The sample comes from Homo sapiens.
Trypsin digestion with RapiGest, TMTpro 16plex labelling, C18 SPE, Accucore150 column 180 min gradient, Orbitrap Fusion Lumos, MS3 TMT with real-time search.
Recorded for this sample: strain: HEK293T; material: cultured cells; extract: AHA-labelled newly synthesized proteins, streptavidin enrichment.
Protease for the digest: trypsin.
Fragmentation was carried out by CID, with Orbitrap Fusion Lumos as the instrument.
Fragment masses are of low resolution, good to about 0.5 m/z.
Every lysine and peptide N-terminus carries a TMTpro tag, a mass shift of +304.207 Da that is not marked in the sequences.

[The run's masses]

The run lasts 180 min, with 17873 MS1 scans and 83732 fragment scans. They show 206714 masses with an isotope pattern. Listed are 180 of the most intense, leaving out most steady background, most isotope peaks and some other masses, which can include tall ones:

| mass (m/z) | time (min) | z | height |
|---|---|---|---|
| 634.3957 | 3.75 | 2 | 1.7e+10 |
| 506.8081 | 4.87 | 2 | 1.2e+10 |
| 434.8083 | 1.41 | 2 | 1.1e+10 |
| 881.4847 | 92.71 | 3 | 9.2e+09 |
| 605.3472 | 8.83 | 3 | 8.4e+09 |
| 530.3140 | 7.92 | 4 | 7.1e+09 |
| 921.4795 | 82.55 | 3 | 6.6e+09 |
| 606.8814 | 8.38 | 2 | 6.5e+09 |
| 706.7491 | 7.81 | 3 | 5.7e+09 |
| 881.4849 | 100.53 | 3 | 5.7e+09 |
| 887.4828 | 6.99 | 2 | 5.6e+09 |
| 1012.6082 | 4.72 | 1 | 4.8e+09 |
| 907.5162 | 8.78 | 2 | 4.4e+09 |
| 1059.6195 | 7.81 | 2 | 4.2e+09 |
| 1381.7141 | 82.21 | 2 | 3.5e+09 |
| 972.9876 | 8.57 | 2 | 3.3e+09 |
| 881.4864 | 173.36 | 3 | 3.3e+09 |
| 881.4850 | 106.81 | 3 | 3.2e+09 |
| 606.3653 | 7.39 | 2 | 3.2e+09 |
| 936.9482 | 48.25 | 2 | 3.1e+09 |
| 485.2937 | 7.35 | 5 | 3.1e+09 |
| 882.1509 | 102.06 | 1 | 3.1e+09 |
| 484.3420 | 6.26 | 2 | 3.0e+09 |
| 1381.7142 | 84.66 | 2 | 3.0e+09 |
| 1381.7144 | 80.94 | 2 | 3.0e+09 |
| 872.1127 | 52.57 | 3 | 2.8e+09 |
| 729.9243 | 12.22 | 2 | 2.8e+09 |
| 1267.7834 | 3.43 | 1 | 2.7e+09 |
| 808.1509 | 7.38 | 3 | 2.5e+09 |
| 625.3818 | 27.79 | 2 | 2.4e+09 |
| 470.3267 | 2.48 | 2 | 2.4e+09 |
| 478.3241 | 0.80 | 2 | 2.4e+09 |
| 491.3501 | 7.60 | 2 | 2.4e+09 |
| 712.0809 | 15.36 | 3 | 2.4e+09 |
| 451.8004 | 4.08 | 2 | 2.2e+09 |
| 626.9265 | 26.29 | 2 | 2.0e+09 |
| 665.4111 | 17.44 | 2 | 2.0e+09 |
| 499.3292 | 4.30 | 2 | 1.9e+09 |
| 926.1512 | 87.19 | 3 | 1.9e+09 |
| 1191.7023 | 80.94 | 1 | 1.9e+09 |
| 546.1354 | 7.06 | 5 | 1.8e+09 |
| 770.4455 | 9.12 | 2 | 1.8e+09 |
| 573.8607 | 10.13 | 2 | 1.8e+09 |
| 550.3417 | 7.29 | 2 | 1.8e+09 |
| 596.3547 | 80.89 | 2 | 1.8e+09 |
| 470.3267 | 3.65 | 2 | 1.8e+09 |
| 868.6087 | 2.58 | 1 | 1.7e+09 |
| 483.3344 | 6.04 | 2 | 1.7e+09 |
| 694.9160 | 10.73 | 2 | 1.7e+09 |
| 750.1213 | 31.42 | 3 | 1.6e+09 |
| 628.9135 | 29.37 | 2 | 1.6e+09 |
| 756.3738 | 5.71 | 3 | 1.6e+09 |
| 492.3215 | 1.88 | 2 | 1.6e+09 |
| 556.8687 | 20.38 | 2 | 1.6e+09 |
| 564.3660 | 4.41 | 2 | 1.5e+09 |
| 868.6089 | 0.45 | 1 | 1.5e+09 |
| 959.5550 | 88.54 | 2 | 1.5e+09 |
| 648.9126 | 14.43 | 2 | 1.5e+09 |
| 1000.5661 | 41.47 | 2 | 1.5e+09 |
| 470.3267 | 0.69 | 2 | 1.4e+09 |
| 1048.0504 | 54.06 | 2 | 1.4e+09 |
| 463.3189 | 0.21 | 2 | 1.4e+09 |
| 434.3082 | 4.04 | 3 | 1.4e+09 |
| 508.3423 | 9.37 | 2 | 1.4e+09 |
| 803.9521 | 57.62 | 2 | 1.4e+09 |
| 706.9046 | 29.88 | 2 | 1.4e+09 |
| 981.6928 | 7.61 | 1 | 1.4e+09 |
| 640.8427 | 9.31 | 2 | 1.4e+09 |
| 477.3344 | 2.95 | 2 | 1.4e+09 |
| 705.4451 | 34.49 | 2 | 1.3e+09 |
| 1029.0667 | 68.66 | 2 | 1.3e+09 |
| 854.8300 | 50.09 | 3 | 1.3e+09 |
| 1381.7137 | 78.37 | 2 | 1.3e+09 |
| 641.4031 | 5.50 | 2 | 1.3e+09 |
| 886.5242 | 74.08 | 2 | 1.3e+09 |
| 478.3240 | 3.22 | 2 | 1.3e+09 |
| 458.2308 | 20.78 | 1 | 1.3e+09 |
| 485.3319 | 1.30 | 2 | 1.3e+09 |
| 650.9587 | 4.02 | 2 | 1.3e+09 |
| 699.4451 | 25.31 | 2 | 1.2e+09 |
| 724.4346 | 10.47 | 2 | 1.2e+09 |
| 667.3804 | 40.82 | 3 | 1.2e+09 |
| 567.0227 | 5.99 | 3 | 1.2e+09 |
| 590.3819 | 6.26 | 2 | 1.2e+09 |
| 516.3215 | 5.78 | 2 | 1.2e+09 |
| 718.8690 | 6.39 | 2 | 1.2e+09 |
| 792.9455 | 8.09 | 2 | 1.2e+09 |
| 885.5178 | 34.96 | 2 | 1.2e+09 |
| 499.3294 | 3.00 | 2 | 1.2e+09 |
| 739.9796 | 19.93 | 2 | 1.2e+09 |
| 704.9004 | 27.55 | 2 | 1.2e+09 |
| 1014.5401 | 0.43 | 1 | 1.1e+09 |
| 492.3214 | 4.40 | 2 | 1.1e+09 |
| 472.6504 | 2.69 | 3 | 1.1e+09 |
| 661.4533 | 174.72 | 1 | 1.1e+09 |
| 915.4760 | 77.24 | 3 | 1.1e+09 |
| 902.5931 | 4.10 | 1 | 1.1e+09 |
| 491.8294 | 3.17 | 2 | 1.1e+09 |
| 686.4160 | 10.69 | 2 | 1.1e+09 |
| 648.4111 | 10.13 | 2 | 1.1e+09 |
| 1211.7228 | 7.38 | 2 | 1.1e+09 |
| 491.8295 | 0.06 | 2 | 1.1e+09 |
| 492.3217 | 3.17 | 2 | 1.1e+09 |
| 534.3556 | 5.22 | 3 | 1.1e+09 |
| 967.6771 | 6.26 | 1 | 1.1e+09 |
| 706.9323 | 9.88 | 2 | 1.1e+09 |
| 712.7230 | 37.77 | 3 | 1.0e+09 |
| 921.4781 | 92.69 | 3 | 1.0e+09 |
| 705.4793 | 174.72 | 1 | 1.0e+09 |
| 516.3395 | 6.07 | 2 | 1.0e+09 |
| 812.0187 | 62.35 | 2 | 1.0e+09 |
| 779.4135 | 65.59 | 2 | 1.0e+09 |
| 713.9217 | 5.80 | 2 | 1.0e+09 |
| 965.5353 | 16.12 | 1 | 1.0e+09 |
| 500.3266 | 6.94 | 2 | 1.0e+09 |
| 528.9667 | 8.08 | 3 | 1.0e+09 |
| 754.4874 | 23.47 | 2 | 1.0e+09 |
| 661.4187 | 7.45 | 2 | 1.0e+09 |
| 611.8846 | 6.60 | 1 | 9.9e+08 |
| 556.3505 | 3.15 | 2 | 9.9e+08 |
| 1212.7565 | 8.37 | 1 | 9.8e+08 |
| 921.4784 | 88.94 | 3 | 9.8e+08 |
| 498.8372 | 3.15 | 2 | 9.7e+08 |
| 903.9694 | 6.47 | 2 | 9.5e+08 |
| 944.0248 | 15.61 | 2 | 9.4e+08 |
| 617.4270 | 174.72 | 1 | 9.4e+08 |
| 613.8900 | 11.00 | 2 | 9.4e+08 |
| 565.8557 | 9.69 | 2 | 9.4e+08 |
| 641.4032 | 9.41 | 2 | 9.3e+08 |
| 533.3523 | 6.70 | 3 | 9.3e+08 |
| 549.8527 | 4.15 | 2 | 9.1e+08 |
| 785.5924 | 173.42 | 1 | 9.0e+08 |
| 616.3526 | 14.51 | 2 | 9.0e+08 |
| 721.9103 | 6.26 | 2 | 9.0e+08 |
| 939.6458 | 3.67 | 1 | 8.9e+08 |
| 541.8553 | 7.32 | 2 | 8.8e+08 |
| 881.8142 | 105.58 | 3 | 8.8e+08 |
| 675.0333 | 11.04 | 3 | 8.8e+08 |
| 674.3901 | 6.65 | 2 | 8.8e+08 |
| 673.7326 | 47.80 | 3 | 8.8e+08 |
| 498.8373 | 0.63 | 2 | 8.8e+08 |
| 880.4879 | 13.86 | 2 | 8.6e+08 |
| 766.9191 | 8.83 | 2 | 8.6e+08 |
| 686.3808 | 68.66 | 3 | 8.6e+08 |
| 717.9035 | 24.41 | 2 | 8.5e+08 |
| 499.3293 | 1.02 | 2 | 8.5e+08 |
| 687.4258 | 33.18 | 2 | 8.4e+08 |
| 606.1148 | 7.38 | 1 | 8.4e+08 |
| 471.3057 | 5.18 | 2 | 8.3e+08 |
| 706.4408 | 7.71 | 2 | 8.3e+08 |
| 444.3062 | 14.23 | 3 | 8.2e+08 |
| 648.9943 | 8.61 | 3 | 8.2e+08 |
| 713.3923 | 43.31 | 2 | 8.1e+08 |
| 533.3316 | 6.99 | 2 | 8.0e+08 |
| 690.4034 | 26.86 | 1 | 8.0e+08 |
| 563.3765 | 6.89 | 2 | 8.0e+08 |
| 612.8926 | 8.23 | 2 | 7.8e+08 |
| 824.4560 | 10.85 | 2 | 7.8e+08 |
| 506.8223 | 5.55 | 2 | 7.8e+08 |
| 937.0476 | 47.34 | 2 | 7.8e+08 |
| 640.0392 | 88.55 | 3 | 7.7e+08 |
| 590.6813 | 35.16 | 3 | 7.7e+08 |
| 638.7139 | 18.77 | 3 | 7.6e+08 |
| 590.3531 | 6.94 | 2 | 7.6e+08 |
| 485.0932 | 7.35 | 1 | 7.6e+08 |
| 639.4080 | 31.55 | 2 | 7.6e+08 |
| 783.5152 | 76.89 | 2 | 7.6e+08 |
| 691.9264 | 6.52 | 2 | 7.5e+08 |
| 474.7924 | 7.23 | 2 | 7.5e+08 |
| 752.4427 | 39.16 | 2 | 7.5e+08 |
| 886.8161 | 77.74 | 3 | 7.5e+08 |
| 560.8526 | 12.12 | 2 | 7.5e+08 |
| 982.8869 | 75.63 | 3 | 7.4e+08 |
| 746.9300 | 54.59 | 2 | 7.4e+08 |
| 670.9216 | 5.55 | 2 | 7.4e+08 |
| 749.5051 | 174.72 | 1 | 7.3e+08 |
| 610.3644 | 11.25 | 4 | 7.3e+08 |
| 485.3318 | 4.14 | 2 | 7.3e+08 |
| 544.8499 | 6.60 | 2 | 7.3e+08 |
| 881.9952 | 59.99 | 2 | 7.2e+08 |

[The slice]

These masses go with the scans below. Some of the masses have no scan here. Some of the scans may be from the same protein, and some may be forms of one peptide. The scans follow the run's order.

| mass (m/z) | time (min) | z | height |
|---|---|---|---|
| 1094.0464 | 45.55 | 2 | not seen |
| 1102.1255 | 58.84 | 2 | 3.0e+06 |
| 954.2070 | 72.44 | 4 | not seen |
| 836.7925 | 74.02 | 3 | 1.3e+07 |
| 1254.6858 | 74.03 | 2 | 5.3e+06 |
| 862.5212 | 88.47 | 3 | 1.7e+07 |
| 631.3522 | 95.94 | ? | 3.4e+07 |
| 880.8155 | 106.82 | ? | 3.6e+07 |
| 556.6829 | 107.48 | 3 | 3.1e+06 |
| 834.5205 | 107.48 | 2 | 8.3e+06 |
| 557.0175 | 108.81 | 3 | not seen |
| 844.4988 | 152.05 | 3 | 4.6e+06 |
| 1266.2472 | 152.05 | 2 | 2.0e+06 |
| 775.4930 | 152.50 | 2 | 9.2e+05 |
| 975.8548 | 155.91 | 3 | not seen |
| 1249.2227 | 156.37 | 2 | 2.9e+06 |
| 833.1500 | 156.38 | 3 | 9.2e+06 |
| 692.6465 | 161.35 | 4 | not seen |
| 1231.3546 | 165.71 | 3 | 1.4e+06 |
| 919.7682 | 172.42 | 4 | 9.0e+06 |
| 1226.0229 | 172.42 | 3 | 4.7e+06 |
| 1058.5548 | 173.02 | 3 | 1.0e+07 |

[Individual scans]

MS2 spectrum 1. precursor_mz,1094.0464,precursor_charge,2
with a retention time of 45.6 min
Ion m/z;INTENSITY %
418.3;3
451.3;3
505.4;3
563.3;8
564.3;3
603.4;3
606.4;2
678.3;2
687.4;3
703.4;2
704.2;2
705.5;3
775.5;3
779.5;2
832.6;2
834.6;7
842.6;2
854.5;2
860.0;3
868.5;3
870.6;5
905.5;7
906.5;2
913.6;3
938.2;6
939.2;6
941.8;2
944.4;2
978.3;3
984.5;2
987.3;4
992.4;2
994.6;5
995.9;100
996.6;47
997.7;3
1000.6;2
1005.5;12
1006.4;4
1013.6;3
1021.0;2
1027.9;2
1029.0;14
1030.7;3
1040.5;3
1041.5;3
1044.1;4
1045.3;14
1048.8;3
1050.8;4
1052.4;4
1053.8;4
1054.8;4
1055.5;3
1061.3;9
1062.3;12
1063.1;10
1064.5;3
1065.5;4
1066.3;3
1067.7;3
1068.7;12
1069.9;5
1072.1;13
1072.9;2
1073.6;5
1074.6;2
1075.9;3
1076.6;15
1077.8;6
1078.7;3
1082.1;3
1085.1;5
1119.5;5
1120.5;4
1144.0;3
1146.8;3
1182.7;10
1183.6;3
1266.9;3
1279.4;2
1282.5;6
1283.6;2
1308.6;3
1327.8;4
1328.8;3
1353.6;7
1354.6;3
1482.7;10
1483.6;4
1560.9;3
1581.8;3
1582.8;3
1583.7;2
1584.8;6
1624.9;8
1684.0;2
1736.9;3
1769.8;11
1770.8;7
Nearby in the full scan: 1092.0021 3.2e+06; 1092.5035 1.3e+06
Suggested sequence: LSTVEAYNPETDTWTR
Conf.: almost certain, 99%
Protein: Kelch-like protein 18 (KLHL18, O94889)
Ion assignments: [(418.3, "b1"), (505.4, "b2"), (563.3, "y4"), (564.3, "y4 isotope"), (606.4, "b3"), (678.3, "y5"), (687.4, "b4-H2O"), (705.5, "b4"), (779.5, "y6"), (834.6, "b5"), (905.5, "b6"), (906.5, "b6 isotope"), (1005.5, "y8"), (1006.4, "y8 isotope"), (1068.7, "b7"), (1119.5, "y9"), (1120.5, "y9 isotope"), (1182.7, "b8"), (1183.6, "b8 isotope"), (1282.5, "y10"), (1283.6, "y10 isotope"), (1353.6, "y11"), (1354.6, "y11 isotope"), (1482.7, "y12"), (1483.6, "y12 isotope"), (1581.8, "y13"), (1582.8, "y13 isotope"), (1624.9, "b12"), (1769.8, "y15"), (1770.8, "y15 isotope")]

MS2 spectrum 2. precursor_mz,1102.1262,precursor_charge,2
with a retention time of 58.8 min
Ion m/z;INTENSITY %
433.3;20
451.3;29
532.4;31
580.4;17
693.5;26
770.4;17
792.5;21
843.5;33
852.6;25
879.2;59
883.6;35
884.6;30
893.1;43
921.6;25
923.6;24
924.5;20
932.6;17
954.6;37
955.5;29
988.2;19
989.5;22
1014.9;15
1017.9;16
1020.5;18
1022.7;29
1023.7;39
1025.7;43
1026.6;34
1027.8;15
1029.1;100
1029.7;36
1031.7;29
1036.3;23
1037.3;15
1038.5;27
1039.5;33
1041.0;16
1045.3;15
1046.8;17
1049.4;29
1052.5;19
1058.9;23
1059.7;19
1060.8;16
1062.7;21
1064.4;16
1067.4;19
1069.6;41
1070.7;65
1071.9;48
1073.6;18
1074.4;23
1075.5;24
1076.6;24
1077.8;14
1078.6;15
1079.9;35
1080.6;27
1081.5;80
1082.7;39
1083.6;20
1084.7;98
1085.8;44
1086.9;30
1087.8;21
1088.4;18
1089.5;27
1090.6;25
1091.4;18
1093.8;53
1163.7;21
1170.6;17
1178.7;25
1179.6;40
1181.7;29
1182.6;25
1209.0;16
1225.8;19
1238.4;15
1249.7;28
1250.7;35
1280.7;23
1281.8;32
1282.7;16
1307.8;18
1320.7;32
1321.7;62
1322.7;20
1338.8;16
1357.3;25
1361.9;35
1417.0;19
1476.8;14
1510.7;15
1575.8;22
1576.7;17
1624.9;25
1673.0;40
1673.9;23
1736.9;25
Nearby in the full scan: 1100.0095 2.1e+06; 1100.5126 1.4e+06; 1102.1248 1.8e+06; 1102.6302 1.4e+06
Suggested sequence: YGGSTIAAGVVTEIKE
Conf.: almost certain, 99%
Protein: HBS1-like protein (HBS1L, Q9Y450)
Ion assignments: [(580.4, "y2"), (693.5, "y3"), (770.4, "b5"), (883.6, "b6"), (923.6, "y5"), (954.6, "b7"), (1022.7, "y6"), (1025.7, "b8"), (1026.6, "b8 isotope"), (1163.7, "b10-H2O"), (1178.7, "y8"), (1181.7, "b10"), (1182.6, "b10 isotope"), (1249.7, "y9"), (1280.7, "b11"), (1320.7, "y10"), (1510.7, "b13")]

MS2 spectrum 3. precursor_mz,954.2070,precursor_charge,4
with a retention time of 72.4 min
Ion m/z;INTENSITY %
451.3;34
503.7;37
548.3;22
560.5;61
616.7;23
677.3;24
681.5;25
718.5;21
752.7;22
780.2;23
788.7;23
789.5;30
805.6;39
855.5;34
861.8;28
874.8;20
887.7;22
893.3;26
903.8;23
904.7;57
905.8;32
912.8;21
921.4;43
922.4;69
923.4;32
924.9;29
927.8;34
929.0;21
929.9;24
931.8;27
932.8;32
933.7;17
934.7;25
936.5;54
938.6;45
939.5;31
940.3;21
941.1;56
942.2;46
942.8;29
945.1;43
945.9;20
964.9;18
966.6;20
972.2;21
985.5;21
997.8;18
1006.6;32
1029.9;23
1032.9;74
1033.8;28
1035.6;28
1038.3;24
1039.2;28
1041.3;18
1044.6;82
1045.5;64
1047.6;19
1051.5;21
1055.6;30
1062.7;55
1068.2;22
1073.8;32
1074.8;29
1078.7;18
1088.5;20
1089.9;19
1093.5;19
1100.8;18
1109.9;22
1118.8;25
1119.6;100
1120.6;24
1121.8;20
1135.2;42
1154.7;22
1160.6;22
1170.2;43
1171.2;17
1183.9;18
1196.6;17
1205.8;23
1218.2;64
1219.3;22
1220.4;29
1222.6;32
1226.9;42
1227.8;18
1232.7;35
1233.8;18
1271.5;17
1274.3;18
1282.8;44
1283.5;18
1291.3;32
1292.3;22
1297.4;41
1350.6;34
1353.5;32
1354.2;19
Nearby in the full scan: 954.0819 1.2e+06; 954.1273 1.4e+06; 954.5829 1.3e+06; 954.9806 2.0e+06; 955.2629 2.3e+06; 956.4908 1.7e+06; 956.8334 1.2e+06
Suggested sequence: TAAEAEEILENTN(+0.98)GDDLIEDDEM(+15.99)EGISHK
Conf.: less likely, 25%
Also possible: TAAEAEEILEN(+0.98)TNGDDLIEDDEM(+15.99)EGISHK (less likely, 20%); TAAEAEEILENTNGDDLIEDDEM(+15.99)EGISHK picked at isotope +1 (less likely, 10%); TAAEAEEILENTN(+0.98)GDDLIEDDEMEGISH(+15.99)K (less likely, 5%)
Protein: HEAT repeat-containing protein 3 (HEATR3, Q7Z4Q2), if the peptide is right
Ion assignments under the best match: [(451.3, "y1"), (548.3, "b3"), (677.3, "b4"), (788.7, "y4"), (805.6, "y11 2+"), (932.8, "b15 2+"), (1006.6, "b7"), (1119.6, "b8 or y17 2+"), (1170.2, "y18 2+"), (1226.9, "y19 2+"), (1232.7, "b9"), (1233.8, "b9 isotope"), (1282.8, "b21 2+")]

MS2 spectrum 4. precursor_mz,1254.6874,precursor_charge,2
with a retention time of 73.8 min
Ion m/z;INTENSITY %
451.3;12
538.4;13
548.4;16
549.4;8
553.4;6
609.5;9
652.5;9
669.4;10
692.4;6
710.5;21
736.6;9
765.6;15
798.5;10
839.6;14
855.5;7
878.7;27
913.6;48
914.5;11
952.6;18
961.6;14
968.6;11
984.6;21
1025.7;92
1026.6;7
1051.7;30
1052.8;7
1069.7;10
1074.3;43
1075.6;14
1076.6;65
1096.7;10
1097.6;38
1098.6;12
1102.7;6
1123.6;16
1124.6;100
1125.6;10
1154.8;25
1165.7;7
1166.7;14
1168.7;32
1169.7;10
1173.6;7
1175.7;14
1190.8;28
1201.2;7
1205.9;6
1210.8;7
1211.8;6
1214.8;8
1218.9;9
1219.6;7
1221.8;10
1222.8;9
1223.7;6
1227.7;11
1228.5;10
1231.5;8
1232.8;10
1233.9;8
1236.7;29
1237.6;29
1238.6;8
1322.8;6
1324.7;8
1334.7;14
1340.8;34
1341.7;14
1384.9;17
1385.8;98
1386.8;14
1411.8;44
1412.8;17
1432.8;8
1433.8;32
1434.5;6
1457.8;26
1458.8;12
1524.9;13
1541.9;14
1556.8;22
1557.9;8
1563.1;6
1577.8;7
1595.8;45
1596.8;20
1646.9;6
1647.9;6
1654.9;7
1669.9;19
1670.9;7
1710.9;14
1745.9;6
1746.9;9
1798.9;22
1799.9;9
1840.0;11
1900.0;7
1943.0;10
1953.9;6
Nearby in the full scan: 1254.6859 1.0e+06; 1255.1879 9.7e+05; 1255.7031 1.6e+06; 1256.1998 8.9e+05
Suggested sequence: GPPIEDAIASSDVLETASK
Conf.: almost certain, 99%
Protein: HBS1-like protein (HBS1L, Q9Y450)
Ion assignments: [(451.3, "y1"), (538.4, "y2"), (609.5, "y3"), (669.4, "b4"), (692.4, "y4-H2O"), (710.5, "y4"), (798.5, "b5"), (839.6, "y5"), (913.6, "b6"), (914.5, "b6 isotope"), (952.6, "y6"), (984.6, "b7"), (1025.7, "y17 2+"), (1051.7, "y7"), (1052.8, "y7 isotope"), (1069.7, "a8"), (1074.3, "y18 2+"), (1097.6, "b8"), (1098.6, "b8 isotope"), (1166.7, "y8"), (1168.7, "b9"), (1169.7, "b9 isotope"), (1227.7, "a10"), (1236.7, "y9-NH3"), (1237.6, "b10-H2O"), (1238.6, "b10-H2O isotope"), (1322.8, "y10-H2O"), (1324.7, "b11-H2O"), (1340.8, "y10"), (1341.7, "y10 isotope"), (1411.8, "y11"), (1412.8, "y11 isotope"), (1457.8, "b12"), (1458.8, "b12 isotope"), (1524.9, "y12"), (1556.8, "b13"), (1557.9, "b13 isotope"), (1577.8, "y13-H2O"), (1595.8, "y13"), (1596.8, "y13 isotope"), (1669.9, "b14"), (1670.9, "b14 isotope"), (1710.9, "y14"), (1798.9, "b15"), (1799.9, "b15 isotope"), (1840.0, "y15"), (1900.0, "b16"), (1943.0, "a17")]

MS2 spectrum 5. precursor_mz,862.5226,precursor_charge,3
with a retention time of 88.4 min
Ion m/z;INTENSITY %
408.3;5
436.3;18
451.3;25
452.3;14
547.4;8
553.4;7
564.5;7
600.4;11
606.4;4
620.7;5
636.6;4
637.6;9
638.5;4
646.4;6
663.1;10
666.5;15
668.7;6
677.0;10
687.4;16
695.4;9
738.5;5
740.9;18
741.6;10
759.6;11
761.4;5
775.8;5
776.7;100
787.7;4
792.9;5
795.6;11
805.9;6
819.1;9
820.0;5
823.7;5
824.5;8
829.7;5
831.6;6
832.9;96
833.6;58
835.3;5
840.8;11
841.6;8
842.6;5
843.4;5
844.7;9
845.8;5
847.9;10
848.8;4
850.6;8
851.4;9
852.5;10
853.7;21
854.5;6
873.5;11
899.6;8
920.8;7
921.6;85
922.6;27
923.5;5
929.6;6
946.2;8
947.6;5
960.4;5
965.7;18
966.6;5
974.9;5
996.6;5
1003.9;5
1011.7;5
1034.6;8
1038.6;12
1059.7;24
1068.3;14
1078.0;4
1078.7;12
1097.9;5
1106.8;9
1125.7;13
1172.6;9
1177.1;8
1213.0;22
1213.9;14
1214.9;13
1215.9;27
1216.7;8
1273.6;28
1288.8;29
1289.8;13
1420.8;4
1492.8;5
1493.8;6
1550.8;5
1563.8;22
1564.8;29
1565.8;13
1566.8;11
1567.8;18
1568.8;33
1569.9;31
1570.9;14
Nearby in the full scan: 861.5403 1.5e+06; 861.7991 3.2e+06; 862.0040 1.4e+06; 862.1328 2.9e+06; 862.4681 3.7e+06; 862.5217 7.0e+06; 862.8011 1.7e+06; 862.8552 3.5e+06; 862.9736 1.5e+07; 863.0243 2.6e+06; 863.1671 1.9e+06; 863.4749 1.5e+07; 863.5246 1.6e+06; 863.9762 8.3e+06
Suggested sequence: LKPEYLQALPEMLK
Conf.: almost certain, 99%
Protein: Glutathione S-transferase Mu 2 (GSTM2, P28161)
Ion assignments: [(451.3, "y1"), (547.4, "y2-NH3"), (553.4, "y7 2+"), (564.5, "y2"), (677.0, "b6 2+"), (695.4, "y3"), (740.9, "b7 2+"), (776.7, "b8 2+"), (824.5, "y4"), (832.9, "b9 2+"), (850.6, "b2"), (921.6, "y5"), (922.6, "y5 isotope"), (929.6, "b3-H2O"), (946.2, "b11 2+"), (947.6, "b3"), (1011.7, "b12 2+"), (1034.6, "y6"), (1068.3, "b13 2+")]

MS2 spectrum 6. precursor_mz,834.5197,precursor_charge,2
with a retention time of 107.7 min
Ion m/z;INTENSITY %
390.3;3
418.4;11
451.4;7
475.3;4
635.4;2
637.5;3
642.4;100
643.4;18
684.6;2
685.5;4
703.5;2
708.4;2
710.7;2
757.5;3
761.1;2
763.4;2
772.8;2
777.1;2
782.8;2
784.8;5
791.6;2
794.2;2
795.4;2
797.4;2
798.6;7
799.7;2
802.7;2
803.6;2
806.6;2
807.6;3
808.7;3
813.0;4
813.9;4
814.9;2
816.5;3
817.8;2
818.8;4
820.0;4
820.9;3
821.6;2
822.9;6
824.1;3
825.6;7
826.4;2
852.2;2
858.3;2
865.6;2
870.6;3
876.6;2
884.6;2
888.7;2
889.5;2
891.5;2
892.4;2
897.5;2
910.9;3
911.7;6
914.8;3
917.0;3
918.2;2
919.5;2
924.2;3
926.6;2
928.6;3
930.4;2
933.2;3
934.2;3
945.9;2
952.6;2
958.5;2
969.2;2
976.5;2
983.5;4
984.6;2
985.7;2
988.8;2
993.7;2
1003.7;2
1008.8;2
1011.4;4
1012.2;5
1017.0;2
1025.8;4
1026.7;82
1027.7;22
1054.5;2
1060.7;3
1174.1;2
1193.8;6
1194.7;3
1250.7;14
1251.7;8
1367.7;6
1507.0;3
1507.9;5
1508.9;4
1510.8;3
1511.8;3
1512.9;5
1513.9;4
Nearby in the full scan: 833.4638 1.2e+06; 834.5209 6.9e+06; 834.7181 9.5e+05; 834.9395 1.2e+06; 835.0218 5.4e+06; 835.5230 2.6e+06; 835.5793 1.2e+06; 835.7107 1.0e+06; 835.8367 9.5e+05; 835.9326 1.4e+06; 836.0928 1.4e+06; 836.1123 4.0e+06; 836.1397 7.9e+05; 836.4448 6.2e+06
Suggested sequence: LGPLLLDPSLAVR
Conf.: almost certain, 99%
Protein: HEAT repeat-containing protein 3 (HEATR3, Q7Z4Q2)
Ion assignments: [(390.3, "a1"), (418.4, "b1"), (475.3, "b2"), (642.4, "y6"), (643.4, "y6 isotope"), (685.5, "b4"), (757.5, "y7"), (798.6, "b5"), (799.7, "b5 isotope"), (825.6, "precursor-H2O 2+"), (870.6, "y8"), (911.7, "b6"), (983.5, "y9"), (984.6, "y9 isotope"), (1026.7, "b7"), (1027.7, "b7 isotope"), (1193.8, "y11"), (1194.7, "y11 isotope"), (1250.7, "y12"), (1251.7, "y12 isotope")]

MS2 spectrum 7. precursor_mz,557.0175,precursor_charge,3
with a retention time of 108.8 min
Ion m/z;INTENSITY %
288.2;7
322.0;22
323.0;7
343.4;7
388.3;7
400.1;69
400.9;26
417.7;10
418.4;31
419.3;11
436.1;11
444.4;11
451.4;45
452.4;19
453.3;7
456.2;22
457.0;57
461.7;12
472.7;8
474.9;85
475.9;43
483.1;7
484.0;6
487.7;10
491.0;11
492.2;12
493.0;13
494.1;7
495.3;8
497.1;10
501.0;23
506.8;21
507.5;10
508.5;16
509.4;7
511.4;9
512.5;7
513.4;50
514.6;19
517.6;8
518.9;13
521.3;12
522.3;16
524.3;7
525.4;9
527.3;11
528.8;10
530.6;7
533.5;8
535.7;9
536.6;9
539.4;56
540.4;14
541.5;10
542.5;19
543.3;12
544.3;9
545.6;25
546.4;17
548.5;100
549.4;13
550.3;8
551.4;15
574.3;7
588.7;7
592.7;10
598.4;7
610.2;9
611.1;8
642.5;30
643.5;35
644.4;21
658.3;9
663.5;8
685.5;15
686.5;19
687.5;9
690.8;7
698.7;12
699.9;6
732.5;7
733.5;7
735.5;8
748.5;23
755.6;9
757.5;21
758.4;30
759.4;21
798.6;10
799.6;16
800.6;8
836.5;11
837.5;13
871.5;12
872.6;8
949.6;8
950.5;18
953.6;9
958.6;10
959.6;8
Suggested sequence: LGPLLLDPSLAVR picked at isotope +1
Conf.: more likely than not, 80%
Protein: HEAT repeat-containing protein 3 (HEATR3, Q7Z4Q2), if the peptide is right
Ion assignments: [(322.0, "y6 2+"), (418.4, "b1"), (419.3, "b1 isotope"), (436.1, "y8 2+"), (545.6, "y5"), (642.5, "y6"), (685.5, "b4"), (757.5, "y7"), (798.6, "b5")]

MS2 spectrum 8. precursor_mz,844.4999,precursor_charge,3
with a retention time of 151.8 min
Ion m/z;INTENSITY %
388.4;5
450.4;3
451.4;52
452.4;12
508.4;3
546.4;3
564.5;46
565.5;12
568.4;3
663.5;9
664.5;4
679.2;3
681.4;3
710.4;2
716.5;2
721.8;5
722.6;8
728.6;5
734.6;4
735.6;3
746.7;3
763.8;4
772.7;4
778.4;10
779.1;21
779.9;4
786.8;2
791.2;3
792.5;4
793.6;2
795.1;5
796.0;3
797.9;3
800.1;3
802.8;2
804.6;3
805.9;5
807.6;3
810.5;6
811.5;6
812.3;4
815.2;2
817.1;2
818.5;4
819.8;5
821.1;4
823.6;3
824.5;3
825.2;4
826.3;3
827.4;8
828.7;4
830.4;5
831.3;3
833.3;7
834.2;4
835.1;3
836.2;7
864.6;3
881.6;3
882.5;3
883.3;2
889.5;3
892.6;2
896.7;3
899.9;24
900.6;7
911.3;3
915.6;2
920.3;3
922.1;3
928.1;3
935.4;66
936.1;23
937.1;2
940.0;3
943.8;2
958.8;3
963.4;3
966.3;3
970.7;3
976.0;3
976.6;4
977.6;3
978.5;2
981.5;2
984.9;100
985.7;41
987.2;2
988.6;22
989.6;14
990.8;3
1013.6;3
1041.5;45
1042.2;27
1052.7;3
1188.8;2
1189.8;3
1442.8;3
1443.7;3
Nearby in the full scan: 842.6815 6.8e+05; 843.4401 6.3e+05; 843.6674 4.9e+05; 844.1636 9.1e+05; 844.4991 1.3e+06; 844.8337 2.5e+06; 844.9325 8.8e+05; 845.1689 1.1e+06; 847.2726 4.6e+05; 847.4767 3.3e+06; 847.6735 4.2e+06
Suggested sequence: EVLGDAVPDEILIEAVLK
Conf.: almost certain, 99%
Protein: HBS1-like protein (HBS1L, Q9Y450)
Ion assignments: [(451.4, "y1"), (452.4, "y1 isotope"), (564.5, "y2"), (565.5, "y2 isotope"), (663.5, "y3"), (664.5, "y3 isotope"), (734.6, "y4"), (778.4, "b12 2+"), (818.5, "b5"), (889.5, "b6"), (899.9, "b14 2+"), (935.4, "b15 2+"), (976.6, "y6"), (984.9, "b16 2+"), (988.6, "b7"), (989.6, "b7 isotope"), (1041.5, "b17 2+"), (1442.8, "b11")]

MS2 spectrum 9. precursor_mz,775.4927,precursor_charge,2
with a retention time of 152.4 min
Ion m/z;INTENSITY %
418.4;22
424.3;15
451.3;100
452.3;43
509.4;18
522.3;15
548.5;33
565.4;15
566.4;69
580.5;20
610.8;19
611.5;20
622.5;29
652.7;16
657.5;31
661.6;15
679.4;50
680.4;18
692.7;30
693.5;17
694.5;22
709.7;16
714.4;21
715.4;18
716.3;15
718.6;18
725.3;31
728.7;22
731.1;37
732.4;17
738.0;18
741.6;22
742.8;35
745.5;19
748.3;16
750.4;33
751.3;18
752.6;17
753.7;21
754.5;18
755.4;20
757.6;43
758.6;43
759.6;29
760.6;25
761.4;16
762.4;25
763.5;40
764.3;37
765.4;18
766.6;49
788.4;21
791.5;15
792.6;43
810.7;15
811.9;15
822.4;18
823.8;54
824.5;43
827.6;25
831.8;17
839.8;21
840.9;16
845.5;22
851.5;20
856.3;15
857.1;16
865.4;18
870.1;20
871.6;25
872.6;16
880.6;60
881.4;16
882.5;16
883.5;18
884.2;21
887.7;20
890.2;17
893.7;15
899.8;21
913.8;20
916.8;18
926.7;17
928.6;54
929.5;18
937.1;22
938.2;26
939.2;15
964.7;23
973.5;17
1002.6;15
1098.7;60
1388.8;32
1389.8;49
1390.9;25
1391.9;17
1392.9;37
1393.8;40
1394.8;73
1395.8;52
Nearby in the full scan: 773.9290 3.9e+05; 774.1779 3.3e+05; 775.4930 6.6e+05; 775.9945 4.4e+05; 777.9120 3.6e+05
Suggested sequence: FGIGLPILFLR
Conf.: almost certain, 99%
Protein: Bifunctional 3'-5' exonuclease/ATP-dependent helicase WRN (WRN, Q14191)
Ion assignments: [(424.3, "a1"), (509.4, "b2"), (548.5, "y4"), (622.5, "b3"), (661.6, "y5"), (679.4, "b4"), (680.4, "b4 isotope"), (758.6, "y6"), (766.6, "precursor-H2O 2+"), (792.6, "b5"), (871.6, "y7"), (872.6, "y7 isotope"), (928.6, "y8"), (929.5, "y8 isotope"), (1098.7, "y10")]

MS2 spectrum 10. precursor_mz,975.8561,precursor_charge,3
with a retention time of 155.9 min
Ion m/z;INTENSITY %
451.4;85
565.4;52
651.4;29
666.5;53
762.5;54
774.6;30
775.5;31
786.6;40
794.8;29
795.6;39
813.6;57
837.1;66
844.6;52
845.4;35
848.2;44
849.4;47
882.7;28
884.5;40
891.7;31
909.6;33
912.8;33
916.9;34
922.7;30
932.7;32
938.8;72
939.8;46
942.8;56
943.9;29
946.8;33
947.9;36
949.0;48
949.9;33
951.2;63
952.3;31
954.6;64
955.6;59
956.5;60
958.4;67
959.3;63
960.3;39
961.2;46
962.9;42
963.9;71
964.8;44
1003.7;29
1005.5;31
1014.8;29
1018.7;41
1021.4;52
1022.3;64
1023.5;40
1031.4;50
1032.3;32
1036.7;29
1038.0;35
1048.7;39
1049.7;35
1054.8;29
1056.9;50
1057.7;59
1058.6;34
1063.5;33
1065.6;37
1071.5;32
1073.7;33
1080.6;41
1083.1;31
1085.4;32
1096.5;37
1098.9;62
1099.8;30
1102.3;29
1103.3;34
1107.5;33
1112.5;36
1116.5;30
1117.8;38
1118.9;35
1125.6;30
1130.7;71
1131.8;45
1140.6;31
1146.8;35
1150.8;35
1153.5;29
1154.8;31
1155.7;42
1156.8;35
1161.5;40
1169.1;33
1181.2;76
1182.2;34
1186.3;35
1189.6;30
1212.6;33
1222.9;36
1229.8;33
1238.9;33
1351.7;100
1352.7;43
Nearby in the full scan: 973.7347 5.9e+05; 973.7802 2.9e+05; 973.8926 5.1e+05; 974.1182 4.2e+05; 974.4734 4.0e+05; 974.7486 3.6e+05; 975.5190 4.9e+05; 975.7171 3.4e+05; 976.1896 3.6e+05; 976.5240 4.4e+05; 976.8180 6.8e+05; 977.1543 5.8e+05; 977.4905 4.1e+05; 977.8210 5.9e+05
Suggested sequence: QDTISPEFEPVFSLFAFTNK
Conf.: almost certain, 99%
Protein: Elongator complex protein 2 (ELP2, Q6IA86)
Ion assignments: [(451.4, "y1"), (565.4, "y2"), (666.5, "y3"), (762.5, "b4"), (774.6, "b11 2+"), (813.6, "y4"), (848.2, "b12 2+"), (849.4, "b5"), (882.7, "b13-H2O 2+"), (884.5, "y5"), (891.7, "b13 2+"), (947.9, "b14 2+"), (1014.8, "y6-NH3"), (1130.7, "b17 2+"), (1181.2, "b18 2+"), (1189.6, "y18 2+"), (1351.7, "b9"), (1352.7, "b9 isotope")]

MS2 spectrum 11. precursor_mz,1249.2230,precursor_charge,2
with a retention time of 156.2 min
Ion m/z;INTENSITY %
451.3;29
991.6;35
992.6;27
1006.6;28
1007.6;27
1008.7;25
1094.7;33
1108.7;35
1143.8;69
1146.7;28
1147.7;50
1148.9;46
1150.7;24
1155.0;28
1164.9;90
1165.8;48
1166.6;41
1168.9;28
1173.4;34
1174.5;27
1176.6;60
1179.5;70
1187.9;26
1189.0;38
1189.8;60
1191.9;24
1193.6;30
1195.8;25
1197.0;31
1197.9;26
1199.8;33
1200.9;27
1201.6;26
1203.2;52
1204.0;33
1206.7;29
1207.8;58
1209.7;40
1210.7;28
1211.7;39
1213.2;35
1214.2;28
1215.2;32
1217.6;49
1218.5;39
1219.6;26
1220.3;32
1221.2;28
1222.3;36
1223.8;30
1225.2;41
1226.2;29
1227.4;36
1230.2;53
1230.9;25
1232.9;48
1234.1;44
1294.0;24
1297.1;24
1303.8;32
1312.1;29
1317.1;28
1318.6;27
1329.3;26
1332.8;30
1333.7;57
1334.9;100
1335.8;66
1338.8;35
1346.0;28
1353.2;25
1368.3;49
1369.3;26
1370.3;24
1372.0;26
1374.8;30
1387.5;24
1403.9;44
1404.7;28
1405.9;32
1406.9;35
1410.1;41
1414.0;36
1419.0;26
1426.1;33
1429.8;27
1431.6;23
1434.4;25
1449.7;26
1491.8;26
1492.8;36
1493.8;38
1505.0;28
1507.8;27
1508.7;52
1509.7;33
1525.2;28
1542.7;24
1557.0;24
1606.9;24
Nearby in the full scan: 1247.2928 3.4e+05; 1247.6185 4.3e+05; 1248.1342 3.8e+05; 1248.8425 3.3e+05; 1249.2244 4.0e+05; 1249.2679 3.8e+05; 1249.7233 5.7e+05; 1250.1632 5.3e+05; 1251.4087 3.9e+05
Suggested sequence: IFTLNLSAPFISQFYK
Conf.: highly likely, 90%
Protein: Adenosine kinase (ADK, P55263)
Ion assignments: [(451.3, "y1"), (1006.6, "b6"), (1146.7, "b8-H2O"), (1333.7, "y8"), (1491.8, "y10"), (1505.0, "b11-NH3")]

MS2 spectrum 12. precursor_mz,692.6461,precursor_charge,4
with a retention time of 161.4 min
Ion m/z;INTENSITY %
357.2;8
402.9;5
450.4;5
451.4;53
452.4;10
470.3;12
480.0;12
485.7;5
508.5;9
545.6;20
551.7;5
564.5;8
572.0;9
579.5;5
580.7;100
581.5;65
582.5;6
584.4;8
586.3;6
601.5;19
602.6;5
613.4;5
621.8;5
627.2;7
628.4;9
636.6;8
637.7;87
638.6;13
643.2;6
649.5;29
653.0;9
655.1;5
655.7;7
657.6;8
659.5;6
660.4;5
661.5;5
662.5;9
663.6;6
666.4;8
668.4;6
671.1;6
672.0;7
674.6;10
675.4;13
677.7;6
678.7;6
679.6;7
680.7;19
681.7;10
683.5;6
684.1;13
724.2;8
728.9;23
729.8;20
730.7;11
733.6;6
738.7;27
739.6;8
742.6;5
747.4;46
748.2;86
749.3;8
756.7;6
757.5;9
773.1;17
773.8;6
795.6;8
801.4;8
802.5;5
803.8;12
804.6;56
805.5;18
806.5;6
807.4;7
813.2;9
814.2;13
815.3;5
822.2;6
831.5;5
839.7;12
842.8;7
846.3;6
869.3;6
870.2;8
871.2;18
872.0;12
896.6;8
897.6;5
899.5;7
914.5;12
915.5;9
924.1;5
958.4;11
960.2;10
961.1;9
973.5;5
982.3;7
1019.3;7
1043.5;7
Suggested sequence: ILMAAPGMAIPPFIMNTLEK picked at isotope +1
Conf.: more likely than not, 80%
Protein: Sideroflexin-1 (SFXN1, Q9H9B4), if the peptide is right
Ion assignments: [(451.4, "y1"), (452.4, "y1 isotope"), (580.7, "y2"), (637.7, "b10 2+"), (662.5, "b3"), (733.6, "b4"), (747.4, "y10 2+"), (804.6, "b5"), (805.5, "b5 isotope"), (839.7, "y12 2+"), (958.4, "b7")]

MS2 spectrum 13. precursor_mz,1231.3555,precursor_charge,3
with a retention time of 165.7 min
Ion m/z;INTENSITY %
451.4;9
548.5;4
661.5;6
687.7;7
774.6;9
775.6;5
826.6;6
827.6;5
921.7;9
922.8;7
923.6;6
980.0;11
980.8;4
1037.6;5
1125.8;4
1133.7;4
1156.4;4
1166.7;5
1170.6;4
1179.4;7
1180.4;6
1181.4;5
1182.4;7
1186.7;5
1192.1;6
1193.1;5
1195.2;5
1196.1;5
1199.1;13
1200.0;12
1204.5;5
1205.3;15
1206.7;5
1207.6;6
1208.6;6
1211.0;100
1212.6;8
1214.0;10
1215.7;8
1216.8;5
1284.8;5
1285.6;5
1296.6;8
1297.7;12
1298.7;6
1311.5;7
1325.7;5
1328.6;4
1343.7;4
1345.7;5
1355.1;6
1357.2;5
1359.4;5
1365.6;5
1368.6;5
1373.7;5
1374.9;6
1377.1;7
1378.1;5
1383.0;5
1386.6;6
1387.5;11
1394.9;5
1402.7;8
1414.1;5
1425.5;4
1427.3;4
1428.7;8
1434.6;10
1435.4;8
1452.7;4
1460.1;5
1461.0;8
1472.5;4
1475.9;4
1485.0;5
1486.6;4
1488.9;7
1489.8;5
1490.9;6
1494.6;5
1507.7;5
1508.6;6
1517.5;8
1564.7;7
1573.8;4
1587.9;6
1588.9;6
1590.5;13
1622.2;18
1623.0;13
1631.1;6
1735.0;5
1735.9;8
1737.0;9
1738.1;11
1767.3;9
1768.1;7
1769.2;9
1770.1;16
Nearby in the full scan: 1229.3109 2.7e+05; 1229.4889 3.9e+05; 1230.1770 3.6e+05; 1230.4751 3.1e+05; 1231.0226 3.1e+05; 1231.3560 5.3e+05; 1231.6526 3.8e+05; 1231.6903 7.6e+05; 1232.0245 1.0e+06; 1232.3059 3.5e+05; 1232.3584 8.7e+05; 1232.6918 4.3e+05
Suggested sequence: ENILFGM(+15.99)GNPLLDISAVVDKDFLDK
Conf.: almost certain, 99%
Protein: Adenosine kinase (ADK, P55263)
Ion assignments: [(451.4, "y1"), (774.6, "b4"), (775.6, "b4 isotope"), (826.6, "y4"), (921.7, "b5"), (980.0, "y12 2+"), (1125.8, "b7"), (1199.1, "y16 2+"), (1296.6, "b9"), (1386.6, "y20 2+"), (1460.1, "y21 2+"), (1587.9, "y8"), (1588.9, "y8 isotope"), (1735.0, "b13")]

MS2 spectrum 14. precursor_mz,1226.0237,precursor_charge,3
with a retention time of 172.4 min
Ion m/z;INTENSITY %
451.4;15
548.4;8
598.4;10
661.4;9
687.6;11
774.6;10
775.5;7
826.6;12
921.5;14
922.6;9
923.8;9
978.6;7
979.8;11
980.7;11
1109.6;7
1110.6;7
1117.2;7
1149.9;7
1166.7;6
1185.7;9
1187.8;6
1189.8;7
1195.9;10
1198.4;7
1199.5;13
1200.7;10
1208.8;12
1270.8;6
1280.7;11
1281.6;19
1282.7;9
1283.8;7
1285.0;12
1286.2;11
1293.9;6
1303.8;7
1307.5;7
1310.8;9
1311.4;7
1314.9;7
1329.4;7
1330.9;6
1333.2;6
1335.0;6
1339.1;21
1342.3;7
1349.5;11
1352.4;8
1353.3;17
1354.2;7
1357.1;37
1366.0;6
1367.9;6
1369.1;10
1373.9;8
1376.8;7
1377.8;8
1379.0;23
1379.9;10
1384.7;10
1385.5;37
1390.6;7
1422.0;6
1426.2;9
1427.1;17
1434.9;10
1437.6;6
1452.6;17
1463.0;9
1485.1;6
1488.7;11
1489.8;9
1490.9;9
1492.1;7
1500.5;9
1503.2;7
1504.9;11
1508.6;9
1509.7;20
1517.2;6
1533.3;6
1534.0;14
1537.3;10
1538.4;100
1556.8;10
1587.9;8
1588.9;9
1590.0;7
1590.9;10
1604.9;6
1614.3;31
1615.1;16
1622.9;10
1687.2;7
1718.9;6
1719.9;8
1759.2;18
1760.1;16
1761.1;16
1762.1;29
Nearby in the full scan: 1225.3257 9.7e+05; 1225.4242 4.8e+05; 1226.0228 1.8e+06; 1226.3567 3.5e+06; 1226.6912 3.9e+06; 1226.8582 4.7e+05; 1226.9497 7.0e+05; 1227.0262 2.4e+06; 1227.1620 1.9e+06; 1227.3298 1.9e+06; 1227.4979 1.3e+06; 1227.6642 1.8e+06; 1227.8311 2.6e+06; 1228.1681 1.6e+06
Against scan 13, the neutral mass is about 16.00 Da lighter. Recurring here: that scan's b4, b5, y1, y4, y8 and y12 2+. Moved by the same mass: that scan's b7 to 1109.6, b9 to 1280.7, b13 to 1718.9.
Suggested sequence: ENILFGMGNPLLDISAVVDKDFLDK
Conf.: almost certain, 99%
Protein: Adenosine kinase (ADK, P55263)
Ion assignments: [(451.4, "y1"), (661.4, "b3"), (687.6, "y6 2+"), (774.6, "b4"), (826.6, "y4"), (921.5, "b5"), (922.6, "b5 isotope"), (978.6, "b6"), (979.8, "y12 2+"), (1109.6, "b7"), (1166.7, "b8"), (1189.8, "y16-H2O 2+"), (1280.7, "b9"), (1373.9, "y6"), (1377.8, "b10"), (1426.2, "b21 2+"), (1508.6, "y22 2+"), (1587.9, "y8"), (1588.9, "y8 isotope"), (1687.2, "y9"), (1718.9, "b13"), (1719.9, "b13 isotope")]

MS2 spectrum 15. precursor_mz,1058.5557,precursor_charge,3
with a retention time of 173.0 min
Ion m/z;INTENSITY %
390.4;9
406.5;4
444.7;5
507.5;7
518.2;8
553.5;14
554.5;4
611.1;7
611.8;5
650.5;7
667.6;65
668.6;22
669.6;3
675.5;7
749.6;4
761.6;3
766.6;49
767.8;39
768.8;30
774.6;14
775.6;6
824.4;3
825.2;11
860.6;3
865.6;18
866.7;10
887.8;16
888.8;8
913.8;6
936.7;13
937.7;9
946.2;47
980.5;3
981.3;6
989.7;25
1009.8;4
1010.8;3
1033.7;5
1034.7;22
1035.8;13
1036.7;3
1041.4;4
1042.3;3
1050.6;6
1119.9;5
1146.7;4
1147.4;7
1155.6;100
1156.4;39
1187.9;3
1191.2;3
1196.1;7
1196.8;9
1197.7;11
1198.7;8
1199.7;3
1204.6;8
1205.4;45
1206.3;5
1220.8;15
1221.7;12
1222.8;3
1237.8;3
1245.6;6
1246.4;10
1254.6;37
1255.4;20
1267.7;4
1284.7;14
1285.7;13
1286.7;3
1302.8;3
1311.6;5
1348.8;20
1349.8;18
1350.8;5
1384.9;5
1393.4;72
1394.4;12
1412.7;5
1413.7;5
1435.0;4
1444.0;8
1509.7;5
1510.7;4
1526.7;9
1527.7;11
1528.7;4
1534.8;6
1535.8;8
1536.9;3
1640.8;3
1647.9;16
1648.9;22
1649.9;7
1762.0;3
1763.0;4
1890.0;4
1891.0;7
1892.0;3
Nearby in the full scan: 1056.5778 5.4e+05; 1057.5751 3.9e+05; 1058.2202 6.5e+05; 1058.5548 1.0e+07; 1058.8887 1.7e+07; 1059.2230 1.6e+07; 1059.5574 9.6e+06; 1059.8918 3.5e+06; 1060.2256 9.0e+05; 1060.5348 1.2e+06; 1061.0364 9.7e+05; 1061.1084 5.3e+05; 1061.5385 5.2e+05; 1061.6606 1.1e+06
Suggested sequence: TTPAVLFWQWINQSFNAVVNYTNR
Conf.: almost certain, 99%
Protein: Sideroflexin-1 (SFXN1, Q9H9B4)
Ion assignments: [(390.4, "y3"), (406.5, "b1"), (507.5, "b2"), (553.5, "y4"), (554.5, "y4 isotope"), (650.5, "y5-NH3"), (667.6, "y5"), (668.6, "y5 isotope"), (675.5, "b4"), (749.6, "y6-NH3"), (766.6, "y6"), (774.6, "b5"), (775.6, "b5 isotope"), (865.6, "y7"), (866.7, "y7 isotope"), (887.8, "b6"), (888.8, "b6 isotope"), (913.8, "y15 2+"), (936.7, "y8"), (937.7, "y8 isotope"), (1033.7, "y9-NH3"), (1034.7, "b7"), (1035.8, "b7 isotope"), (1050.6, "y9"), (1119.9, "b16 2+"), (1155.6, "b17 2+"), (1197.7, "y10"), (1198.7, "y10 isotope"), (1204.6, "b18 2+"), (1220.8, "b8"), (1221.7, "b8 isotope"), (1254.6, "b19 2+"), (1284.7, "y11"), (1285.7, "y11 isotope"), (1348.8, "b9"), (1349.8, "b9 isotope"), (1384.9, "y23 2+"), (1526.7, "y13"), (1527.7, "y13 isotope"), (1647.9, "b11")]

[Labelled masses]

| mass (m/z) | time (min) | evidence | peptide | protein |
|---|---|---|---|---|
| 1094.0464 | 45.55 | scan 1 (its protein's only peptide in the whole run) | LSTVEAYNPETDTWTR | KLHL18 (rests on one peptide) |
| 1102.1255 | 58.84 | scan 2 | YGGSTIAAGVVTEIKE | HBS1L |
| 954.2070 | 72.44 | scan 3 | TAAEAEEILENTN(+0.98)GDDLIEDDEM(+15.99)EGISHK (only a guess) | HEATR3, if the peptide is right |
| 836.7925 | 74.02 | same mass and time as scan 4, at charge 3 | GPPIEDAIASSDVLETASK | HBS1L |
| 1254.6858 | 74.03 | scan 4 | GPPIEDAIASSDVLETASK | HBS1L |
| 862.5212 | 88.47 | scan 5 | LKPEYLQALPEMLK | GSTM2 |
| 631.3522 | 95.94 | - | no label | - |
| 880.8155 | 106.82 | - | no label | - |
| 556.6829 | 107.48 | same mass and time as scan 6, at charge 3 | LGPLLLDPSLAVR | HEATR3 |
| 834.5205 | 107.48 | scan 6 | LGPLLLDPSLAVR | HEATR3 |
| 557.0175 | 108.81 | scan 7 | LGPLLLDPSLAVR picked at isotope +1 (uncertain) | HEATR3, if the peptide is right |
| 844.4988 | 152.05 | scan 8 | EVLGDAVPDEILIEAVLK | HBS1L |
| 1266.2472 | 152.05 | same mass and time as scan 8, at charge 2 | EVLGDAVPDEILIEAVLK | HBS1L |
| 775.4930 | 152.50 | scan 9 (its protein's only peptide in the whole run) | FGIGLPILFLR | WRN (rests on one peptide) |
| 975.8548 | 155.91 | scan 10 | QDTISPEFEPVFSLFAFTNK | ELP2 |
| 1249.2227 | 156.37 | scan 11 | IFTLNLSAPFISQFYK | ADK |
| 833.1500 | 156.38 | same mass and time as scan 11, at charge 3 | IFTLNLSAPFISQFYK | ADK |
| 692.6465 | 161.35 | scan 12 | ILMAAPGMAIPPFIMNTLEK picked at isotope +1 (uncertain) | SFXN1, if the peptide is right |
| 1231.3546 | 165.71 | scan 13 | ENILFGM(+15.99)GNPLLDISAVVDKDFLDK | ADK |
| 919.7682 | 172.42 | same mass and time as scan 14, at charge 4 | ENILFGMGNPLLDISAVVDKDFLDK | ADK |
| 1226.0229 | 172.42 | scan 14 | ENILFGMGNPLLDISAVVDKDFLDK | ADK |
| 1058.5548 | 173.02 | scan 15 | TTPAVLFWQWINQSFNAVVNYTNR | SFXN1 |

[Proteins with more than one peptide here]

- Scans 2, 4 and 8: 3 peptides of HBS1-like protein (HBS1L, Q9Y450). These scans cover residues 90-107, 196-214 and 669-684 of its 684 residues.
- Scans 11, 13 and 14: 2 peptides of Adenosine kinase (ADK, P55263). These scans cover residues 23-47 and 209-224 of its 362 residues.